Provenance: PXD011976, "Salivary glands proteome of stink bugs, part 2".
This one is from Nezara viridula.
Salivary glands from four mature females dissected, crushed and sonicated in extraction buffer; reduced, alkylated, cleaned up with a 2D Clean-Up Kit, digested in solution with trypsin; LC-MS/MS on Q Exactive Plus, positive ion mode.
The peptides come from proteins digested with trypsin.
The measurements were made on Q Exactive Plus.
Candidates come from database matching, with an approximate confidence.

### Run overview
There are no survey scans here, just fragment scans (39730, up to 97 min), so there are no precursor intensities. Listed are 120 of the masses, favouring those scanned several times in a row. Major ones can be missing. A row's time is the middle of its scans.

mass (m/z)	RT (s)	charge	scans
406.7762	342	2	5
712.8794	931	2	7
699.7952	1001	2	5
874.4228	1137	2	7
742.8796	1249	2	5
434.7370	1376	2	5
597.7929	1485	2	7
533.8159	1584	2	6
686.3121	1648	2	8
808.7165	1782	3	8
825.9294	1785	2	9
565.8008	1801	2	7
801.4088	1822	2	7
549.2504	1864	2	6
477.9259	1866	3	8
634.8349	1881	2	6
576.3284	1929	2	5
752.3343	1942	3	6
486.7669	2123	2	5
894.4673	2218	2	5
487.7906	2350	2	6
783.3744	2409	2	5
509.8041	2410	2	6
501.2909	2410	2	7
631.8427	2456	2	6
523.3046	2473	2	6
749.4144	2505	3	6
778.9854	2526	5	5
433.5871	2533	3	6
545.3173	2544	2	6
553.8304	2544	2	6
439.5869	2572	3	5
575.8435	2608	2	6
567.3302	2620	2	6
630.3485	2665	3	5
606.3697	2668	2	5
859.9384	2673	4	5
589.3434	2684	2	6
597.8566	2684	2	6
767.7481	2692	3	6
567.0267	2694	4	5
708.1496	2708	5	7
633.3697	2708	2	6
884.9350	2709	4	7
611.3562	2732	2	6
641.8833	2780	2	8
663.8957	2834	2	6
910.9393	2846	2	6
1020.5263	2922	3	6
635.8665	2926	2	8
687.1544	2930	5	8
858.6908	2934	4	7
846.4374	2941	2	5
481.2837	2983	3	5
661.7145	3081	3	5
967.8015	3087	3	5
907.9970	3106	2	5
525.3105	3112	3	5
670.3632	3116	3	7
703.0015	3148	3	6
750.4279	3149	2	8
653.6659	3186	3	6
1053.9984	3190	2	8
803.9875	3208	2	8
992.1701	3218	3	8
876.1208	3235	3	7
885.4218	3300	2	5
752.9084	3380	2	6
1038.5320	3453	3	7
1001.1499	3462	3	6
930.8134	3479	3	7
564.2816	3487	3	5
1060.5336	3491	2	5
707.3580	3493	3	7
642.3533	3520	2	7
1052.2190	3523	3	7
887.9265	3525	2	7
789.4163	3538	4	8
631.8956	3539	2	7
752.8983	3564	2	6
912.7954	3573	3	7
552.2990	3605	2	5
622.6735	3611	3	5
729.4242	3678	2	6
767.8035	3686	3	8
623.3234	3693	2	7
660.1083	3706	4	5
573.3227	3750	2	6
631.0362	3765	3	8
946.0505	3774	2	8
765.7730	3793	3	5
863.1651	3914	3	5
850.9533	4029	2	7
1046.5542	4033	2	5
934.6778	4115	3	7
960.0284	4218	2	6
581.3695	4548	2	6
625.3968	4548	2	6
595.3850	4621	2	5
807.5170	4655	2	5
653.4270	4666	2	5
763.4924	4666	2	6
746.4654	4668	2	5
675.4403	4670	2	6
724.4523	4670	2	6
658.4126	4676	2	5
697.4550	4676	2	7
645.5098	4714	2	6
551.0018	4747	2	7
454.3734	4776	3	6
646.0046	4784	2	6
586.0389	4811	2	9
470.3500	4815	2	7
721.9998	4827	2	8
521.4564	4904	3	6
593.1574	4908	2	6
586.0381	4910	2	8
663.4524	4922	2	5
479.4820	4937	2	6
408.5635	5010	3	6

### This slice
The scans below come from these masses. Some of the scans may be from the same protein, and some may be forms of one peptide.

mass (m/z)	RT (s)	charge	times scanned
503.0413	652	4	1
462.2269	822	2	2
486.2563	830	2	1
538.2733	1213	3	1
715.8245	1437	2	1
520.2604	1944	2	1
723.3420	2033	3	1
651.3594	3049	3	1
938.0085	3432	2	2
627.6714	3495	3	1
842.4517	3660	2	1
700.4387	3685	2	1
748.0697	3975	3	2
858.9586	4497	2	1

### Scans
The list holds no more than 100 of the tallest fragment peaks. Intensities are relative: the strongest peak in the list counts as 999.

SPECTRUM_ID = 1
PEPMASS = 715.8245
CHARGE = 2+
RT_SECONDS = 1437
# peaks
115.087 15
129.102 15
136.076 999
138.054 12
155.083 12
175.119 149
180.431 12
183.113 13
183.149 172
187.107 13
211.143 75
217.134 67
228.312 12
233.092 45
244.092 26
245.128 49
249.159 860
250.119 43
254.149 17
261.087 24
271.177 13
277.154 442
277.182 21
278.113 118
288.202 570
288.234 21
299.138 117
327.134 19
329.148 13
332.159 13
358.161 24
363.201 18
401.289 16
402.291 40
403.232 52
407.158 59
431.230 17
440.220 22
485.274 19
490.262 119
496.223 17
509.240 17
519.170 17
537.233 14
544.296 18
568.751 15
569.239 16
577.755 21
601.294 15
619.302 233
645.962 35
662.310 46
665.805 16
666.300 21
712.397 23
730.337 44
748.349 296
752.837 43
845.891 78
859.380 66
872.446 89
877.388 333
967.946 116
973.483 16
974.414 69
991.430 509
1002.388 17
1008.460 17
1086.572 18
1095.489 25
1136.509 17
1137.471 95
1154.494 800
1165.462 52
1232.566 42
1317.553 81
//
First choice: LYYNEEESDIR [very strong]
Protein: Malectin domain-containing protein (NEZAVI_LOCUS12477, A0A9P0MUJ1)
Identified fragments: 175.119 y1 | 288.202 y2 | 403.232 y3 | 490.262 y4 | 619.302 y5 | 748.349 y6 | 877.388 y7 | 991.430 y8 | 496.223 y8++ | 1154.494 y9 | 577.755 y9++ | 1317.553 y10 | 277.154 b2 | 440.220 b3 | 271.177 y2-NH3 | 601.294 y5-H2O | 730.337 y6-H2O | 859.380 y7-H2O | 974.414 y8-NH3 | 1137.471 y9-NH3 | 568.751 y9-H2O++ | 569.239 y9-NH3++ | 537.233 b4-NH3 | 249.159 a2 | 244.092 int. NE | 250.119 int. YN-CO | 278.113 int. YN | 299.138 int. YY-CO | 327.134 int. YY | 407.158 int. YNE | 136.076 Y immonium
Likely co-fragmented peptide: IEDVTPIPSDSTR, charge 2, m/z 715.36; its peaks: 358.161 b3 | 363.201 y3 | 662.310 y6 | 872.446 y8

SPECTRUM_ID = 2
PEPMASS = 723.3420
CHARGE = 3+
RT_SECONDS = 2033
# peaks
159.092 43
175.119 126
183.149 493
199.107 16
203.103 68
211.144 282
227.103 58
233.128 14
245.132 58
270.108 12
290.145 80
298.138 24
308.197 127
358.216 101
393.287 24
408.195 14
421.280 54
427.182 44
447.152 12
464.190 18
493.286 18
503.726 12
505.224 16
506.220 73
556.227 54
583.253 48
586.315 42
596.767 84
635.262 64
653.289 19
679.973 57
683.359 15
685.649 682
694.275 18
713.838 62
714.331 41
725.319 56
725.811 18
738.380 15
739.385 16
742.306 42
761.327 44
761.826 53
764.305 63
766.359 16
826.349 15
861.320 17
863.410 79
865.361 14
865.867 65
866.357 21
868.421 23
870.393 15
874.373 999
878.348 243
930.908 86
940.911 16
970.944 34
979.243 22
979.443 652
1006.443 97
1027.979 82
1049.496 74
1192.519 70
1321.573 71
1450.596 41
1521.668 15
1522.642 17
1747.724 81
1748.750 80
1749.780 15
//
First choice: LPPLPEAEEWKNEESEDR [very strong]
Protein: Malectin domain-containing protein (NEZAVI_LOCUS12477, A0A9P0MUJ1)
Identified fragments: 175.119 y1 | 290.145 y2 | 506.220 y4 | 635.262 y5 | 764.305 y6 | 878.348 y7 | 1006.443 y8 | 503.726 y8++ | 1192.519 y9 | 596.767 y9++ | 1321.573 y10 | 1450.596 y11 | 725.811 y11++ | 761.327 y12++ | 874.373 y14++ | 930.908 y15++ | 979.443 y16++ | 685.649 y17+++ | 211.144 b2 | 308.197 b3 | 421.280 b4 | 861.320 y7-NH3 | 865.361 y14-H2O++ | 865.867 y14-NH3++ | 183.149 a2 | 393.287 a4 | 199.107 int. PE-CO | 227.103 int. PE | 298.138 int. PEA | 427.182 int. PEAE | 556.227 int. PEAEE | 742.306 int. PEAEEW | 159.092 W immonium | 761.826 y12++ isotope

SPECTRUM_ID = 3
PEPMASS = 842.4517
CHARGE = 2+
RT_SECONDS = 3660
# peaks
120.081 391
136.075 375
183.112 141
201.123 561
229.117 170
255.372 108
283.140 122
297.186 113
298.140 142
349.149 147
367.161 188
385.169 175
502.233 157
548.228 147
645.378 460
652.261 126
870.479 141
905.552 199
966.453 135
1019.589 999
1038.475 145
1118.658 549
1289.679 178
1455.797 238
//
First choice: EVSSYVNFINSLLAK [strong]
Protein: Pre-rRNA-processing protein RIX1 N-terminal domain-containing protein (NEZAVI_LOCUS12272, A0A9P0HKP8)
Identified fragments: 905.552 y8 | 1019.589 y9 | 1118.658 y10 | 1455.797 y13 | 229.117 b2 | 298.140 b3-H2O | 385.169 b4-H2O | 548.228 b5-H2O | 201.123 a2 | 120.081 F immonium | 136.075 Y immonium

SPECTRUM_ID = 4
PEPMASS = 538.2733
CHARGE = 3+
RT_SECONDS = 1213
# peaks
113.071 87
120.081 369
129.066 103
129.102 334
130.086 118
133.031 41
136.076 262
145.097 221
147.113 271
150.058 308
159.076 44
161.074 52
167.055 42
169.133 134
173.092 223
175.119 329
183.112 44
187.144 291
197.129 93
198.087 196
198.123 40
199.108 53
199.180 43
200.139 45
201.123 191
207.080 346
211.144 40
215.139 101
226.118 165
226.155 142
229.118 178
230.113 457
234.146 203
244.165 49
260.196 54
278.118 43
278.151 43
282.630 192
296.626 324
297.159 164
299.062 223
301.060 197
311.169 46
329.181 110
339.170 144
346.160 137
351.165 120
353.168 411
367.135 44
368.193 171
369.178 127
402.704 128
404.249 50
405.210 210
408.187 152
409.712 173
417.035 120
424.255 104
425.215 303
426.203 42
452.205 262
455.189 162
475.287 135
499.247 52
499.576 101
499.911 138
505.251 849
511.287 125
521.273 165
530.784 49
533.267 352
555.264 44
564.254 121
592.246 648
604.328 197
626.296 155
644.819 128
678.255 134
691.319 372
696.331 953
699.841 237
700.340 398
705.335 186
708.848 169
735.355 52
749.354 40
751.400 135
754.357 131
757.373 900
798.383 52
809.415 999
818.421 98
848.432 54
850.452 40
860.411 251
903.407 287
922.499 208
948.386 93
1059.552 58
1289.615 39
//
First choice: VPQNDHILYQTER [very strong]
Protein: Malectin domain-containing protein (NEZAVI_LOCUS12477, A0A9P0MUJ1)
Identified fragments: 175.119 y1 | 405.210 y3 | 533.267 y4 | 696.331 y5 | 809.415 y6 | 922.499 y7 | 1059.552 y8 | 644.819 y10++ | 708.848 y11++ | 757.373 y12++ | 505.251 y12+++ | 197.129 b2 | 691.319 b6 | 346.160 b6++ | 402.704 b7++ | 521.273 y8-H2O++ | 699.841 y11-H2O++ | 700.340 y11-NH3++ | 169.133 a2 | 367.135 int. NDH | 455.189 int. PQND | 592.246 int. PQNDH | 705.335 int. PQNDHI | 136.076 Y immonium

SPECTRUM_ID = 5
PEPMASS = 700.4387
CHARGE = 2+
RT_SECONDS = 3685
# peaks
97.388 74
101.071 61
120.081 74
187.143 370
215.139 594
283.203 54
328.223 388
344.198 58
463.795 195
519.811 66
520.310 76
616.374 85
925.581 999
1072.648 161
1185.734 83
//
First choice: TLLFPLVIISQR [strong]
Protein: Membrane insertase YidC/Oxa/ALB C-terminal domain-containing protein (NEZAVI_LOCUS1863, A0A9P0H0U8)
Identified fragments: 616.374 y5 | 925.581 y8 | 1072.648 y9 | 1185.734 y10 | 215.139 b2 | 328.223 b3 | 187.143 a2 | 101.071 Q immonium | 120.081 F immonium

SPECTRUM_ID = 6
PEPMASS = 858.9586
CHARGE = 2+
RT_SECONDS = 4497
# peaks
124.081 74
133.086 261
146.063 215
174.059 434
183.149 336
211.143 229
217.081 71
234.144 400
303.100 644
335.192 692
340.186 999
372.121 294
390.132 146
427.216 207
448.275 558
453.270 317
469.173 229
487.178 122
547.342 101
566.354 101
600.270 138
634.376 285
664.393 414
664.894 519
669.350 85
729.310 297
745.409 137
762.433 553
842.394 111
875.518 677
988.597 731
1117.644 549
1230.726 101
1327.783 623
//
First choice: (+42.01)-MESPLELLQSVITSK [very strong]
Protein: Pre-rRNA-processing protein RIX1 N-terminal domain-containing protein (NEZAVI_LOCUS12272, A0A9P0HKP8)
Identified fragments: 234.144 y2 | 335.192 y3 | 448.275 y4 | 547.342 y5 | 634.376 y6 | 762.433 y7 | 875.518 y8 | 988.597 y9 | 1117.644 y10 | 1230.726 y11 | 1327.783 y12 | 664.393 y12++ | 174.059 b1 | 303.100 b2 | 390.132 b3 | 600.270 b5 | 729.310 b6 | 842.394 b7 | 745.409 y7-NH3 | 372.121 b3-H2O | 469.173 b4-H2O | 146.063 a1 | 183.149 int. PL-CO | 211.143 int. PL | 217.081 int. ES | 340.186 int. PLE | 427.216 int. ESPL | 453.270 int. PLEL | 566.354 int. PLELL | 664.894 y12++ isotope

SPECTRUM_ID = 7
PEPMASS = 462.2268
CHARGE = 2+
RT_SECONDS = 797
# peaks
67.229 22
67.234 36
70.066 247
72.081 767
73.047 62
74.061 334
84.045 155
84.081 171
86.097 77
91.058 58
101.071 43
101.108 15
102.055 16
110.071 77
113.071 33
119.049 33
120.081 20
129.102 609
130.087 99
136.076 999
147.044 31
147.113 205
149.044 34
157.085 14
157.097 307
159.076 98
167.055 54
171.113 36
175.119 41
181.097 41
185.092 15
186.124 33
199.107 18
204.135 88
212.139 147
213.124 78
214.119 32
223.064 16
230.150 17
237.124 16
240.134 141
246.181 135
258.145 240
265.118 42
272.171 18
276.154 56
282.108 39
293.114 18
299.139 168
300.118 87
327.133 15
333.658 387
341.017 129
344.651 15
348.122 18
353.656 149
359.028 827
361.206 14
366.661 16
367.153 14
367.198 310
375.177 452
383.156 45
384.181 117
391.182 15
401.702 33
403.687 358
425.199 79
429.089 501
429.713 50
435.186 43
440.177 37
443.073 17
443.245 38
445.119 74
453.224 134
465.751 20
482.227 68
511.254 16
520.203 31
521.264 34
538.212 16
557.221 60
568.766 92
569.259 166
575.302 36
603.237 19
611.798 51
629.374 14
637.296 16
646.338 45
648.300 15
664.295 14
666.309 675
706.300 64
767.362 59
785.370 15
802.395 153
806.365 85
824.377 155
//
First choice: VGTPSDYGK [very strong]
Protein: Malectin domain-containing protein (NEZAVI_LOCUS12477, A0A9P0MUJ1)
Identified fragments: 147.113 y1 | 204.135 y2 | 367.198 y3 | 482.227 y4 | 569.259 y5 | 666.309 y6 | 333.658 y6++ | 767.362 y7 | 384.181 y7++ | 824.377 y8 | 157.097 b2 | 258.145 b3 | 130.087 y1-NH3 | 186.124 y2-H2O | 648.300 y6-H2O | 375.177 y7-H2O++ | 806.365 y8-H2O | 403.687 y8-H2O++ | 240.134 b3-H2O | 129.102 a2 | 230.150 a3 | 453.224 precursor-H2O++ | 159.076 int. GT | 171.113 int. TP-CO | 181.097 int. TP-H2O | 185.092 int. PS | 199.107 int. TP | 282.108 int. PSD-H2O | 300.118 int. PSD | 520.203 int. PSDYG | 70.066 P immonium | 72.081 V immonium | 74.061 T immonium | 84.081 K-NH3 immonium | 101.108 K immonium | 136.076 Y immonium

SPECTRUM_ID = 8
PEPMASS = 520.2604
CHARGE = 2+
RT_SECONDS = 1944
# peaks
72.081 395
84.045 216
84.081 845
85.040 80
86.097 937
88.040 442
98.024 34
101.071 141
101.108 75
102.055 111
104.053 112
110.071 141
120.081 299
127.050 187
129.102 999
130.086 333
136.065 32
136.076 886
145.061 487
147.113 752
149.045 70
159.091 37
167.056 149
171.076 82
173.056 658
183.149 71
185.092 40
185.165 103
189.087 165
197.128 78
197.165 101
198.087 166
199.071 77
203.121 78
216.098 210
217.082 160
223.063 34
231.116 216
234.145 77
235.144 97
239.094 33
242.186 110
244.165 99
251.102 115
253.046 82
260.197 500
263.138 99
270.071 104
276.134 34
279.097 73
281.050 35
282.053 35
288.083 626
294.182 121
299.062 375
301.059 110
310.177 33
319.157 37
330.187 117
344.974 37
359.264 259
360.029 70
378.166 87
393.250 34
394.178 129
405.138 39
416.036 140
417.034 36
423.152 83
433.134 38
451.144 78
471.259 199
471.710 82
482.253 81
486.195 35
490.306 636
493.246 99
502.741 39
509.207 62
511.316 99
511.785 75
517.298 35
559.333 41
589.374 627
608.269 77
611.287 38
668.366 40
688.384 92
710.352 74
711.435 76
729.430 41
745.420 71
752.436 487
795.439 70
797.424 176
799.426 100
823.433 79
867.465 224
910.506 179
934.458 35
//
First choice: DGDYVMVLK [very strong]
Protein: Malectin domain-containing protein (NEZAVI_LOCUS12477, A0A9P0MUJ1)
Identified fragments: 147.113 y1 | 260.197 y2 | 359.264 y3 | 490.306 y4 | 589.374 y5 | 752.436 y6 | 867.465 y7 | 173.056 b2 | 288.083 b3 | 451.144 b4 | 129.102 y1-H2O | 130.086 y1-NH3 | 242.186 y2-H2O | 270.071 b3-H2O | 433.134 b4-H2O | 88.040 a1 | 145.061 a2 | 423.152 a4 | 203.121 int. VM-CO | 231.116 int. VM | 235.144 int. YV-CO | 251.102 int. DY-CO | 263.138 int. YV | 279.097 int. DY | 330.187 int. VMV | 378.166 int. DYV | 394.178 int. YVM | 493.246 int. YVMV | 509.207 int. DYVM | 72.081 V immonium | 84.081 K-NH3 immonium | 86.097 L/I immonium | 101.108 K immonium | 104.053 M immonium | 136.076 Y immonium

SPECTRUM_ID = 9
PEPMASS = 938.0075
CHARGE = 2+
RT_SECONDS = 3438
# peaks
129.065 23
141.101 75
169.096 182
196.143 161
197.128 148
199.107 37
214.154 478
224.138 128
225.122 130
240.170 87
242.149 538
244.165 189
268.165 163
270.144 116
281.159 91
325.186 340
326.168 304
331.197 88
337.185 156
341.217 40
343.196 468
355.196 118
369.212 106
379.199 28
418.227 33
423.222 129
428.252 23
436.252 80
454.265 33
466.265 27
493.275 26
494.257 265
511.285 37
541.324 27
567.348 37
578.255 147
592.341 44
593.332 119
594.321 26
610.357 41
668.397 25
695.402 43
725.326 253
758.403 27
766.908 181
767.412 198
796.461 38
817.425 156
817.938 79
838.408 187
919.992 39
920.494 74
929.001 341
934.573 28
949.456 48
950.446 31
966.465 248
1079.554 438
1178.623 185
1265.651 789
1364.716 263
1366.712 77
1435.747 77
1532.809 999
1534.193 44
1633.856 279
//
First choice: none found

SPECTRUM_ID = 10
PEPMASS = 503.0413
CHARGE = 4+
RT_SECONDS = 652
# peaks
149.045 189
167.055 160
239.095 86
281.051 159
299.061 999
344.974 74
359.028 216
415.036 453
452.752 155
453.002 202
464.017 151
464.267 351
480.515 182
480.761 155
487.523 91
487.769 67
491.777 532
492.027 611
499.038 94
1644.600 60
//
First choice: unassigned

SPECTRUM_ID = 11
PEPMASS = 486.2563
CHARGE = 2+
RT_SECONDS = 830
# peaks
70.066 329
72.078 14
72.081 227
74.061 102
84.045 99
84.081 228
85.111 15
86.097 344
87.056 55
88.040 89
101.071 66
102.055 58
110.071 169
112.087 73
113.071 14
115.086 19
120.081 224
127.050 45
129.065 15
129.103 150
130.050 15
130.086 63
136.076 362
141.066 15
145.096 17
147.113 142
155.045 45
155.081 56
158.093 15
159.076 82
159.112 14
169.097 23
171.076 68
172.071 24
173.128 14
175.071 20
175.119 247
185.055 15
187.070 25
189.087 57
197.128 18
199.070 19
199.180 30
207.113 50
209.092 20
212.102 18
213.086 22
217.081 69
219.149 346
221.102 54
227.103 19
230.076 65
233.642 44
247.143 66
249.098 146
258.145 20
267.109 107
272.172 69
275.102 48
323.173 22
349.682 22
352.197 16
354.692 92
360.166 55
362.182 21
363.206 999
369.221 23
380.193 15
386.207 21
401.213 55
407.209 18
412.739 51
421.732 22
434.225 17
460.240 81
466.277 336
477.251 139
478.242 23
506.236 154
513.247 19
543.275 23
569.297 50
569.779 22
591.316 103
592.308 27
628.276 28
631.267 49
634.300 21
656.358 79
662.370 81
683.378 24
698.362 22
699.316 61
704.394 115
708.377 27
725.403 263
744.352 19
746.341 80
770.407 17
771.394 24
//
First choice: (+42.01)-SYGRPPPR [strong]
Protein: Serine/arginine-rich splicing factor 2 (NEZAVI_LOCUS2138, A0A9P0GX43)
Identified fragments: 175.119 y1 | 272.172 y2 | 369.221 y3 | 466.277 y4 | 233.642 y4++ | 421.732 y7++ | 130.050 b1 | 506.236 b4 | 158.093 y1-NH3 | 352.197 y3-NH3 | 662.370 y6-NH3 | 275.102 b2-H2O | 102.055 a1 | 478.242 a4 | 477.251 precursor-H2O++ | 70.066 P immonium | 112.087 R-NH3 immonium | 136.076 Y immonium

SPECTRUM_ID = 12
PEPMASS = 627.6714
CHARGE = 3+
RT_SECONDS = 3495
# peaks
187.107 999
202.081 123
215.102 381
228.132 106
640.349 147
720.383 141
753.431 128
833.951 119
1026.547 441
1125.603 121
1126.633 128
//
First choice: DVLNSNIVSWIQHSIR [strong]
Protein: Pre-rRNA-processing protein RIX1 N-terminal domain-containing protein (NEZAVI_LOCUS12272, A0A9P0HKP8)
Identified fragments: 640.349 y5 | 753.431 y6 | 1026.547 y8 | 1125.603 y9 | 720.383 y12++ | 833.951 y14++ | 215.102 b2 | 187.107 a2 | 202.081 int. NS | 228.132 int. LN

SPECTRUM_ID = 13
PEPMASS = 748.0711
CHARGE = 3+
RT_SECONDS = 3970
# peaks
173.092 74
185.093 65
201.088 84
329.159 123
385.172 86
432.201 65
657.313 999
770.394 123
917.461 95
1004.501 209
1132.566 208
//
First choice: AETTPVALTILQSFIPQC(+57.02)PR [strong]
Protein: Pre-rRNA-processing protein RIX1 N-terminal domain-containing protein (NEZAVI_LOCUS12272, A0A9P0HKP8)
Identified fragments: 432.201 y3 | 657.313 y5 | 329.159 y5++ | 770.394 y6 | 917.461 y7 | 1004.501 y8 | 1132.566 y9 | 201.088 b2 | 385.172 b4-H2O | 173.092 a2

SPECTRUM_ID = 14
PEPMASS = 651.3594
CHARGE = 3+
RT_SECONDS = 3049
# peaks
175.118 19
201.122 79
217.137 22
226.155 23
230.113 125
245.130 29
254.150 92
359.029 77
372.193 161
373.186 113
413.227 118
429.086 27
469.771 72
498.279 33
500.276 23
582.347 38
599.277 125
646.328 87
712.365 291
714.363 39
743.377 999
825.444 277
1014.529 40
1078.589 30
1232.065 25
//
First choice: none found

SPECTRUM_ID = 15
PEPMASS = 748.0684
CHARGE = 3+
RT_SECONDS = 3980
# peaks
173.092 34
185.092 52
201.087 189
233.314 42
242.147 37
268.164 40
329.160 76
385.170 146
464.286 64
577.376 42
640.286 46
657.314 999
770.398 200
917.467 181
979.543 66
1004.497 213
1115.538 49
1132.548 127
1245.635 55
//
Same precursor as scan 13 and at about the same time. Recurring here: that scan's b2, y5, y5++, y6, y7, y8 and y9.
First choice: AETTPVALTILQSFIPQC(+57.02)PR [strong]
Protein: Pre-rRNA-processing protein RIX1 N-terminal domain-containing protein (NEZAVI_LOCUS12272, A0A9P0HKP8)
Identified fragments: 657.314 y5 | 329.160 y5++ | 770.398 y6 | 917.467 y7 | 1004.497 y8 | 1132.548 y9 | 1245.635 y10 | 201.087 b2 | 640.286 y5-NH3 | 1115.538 y9-NH3 | 385.170 b4-H2O | 979.543 b10-H2O | 173.092 a2 | 242.147 int. LQ | 268.164 int. PVA

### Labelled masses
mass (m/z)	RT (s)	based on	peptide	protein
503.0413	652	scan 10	unknown	-
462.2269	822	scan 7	VGTPSDYGK	Malectin domain-containing protein (A0A9P0MUJ1)
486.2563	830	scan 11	(+42.01)-SYGRPPPR	Serine/arginine-rich splicing factor 2 (A0A9P0GX43)
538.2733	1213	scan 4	VPQNDHILYQTER	Malectin domain-containing protein (A0A9P0MUJ1)
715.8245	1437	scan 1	LYYNEEESDIR	Malectin domain-containing protein (A0A9P0MUJ1)
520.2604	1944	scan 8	DGDYVMVLK	Malectin domain-containing protein (A0A9P0MUJ1)
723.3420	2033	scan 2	LPPLPEAEEWKNEESEDR	Malectin domain-containing protein (A0A9P0MUJ1)
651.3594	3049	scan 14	unknown	-
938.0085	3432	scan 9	unknown	-
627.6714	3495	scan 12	DVLNSNIVSWIQHSIR	Pre-rRNA-processing protein RIX1 N-terminal domain-containing protein (A0A9P0HKP8)
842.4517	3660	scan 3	EVSSYVNFINSLLAK	Pre-rRNA-processing protein RIX1 N-terminal domain-containing protein (A0A9P0HKP8)
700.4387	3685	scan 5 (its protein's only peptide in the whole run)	TLLFPLVIISQR	Membrane insertase YidC/Oxa/ALB C-terminal domain-containing protein (A0A9P0H0U8) (rests on one peptide)
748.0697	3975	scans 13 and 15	AETTPVALTILQSFIPQC(+57.02)PR	Pre-rRNA-processing protein RIX1 N-terminal domain-containing protein (A0A9P0HKP8)
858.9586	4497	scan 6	(+42.01)-MESPLELLQSVITSK	Pre-rRNA-processing protein RIX1 N-terminal domain-containing protein (A0A9P0HKP8)

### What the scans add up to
- Scans 1, 2, 4, 7 and 8: 5 peptides of Malectin domain-containing protein (NEZAVI_LOCUS12477, A0A9P0MUJ1). These scans cover residues 58-66, 73-85, 100-108, 161-171 and 205-222 of its 268 residues.
- Scans 3, 6, 12, 13 and 15: 4 peptides of Pre-rRNA-processing protein RIX1 N-terminal domain-containing protein (NEZAVI_LOCUS12272, A0A9P0HKP8). These scans cover residues 1-15 and 39-89 of its 790 residues.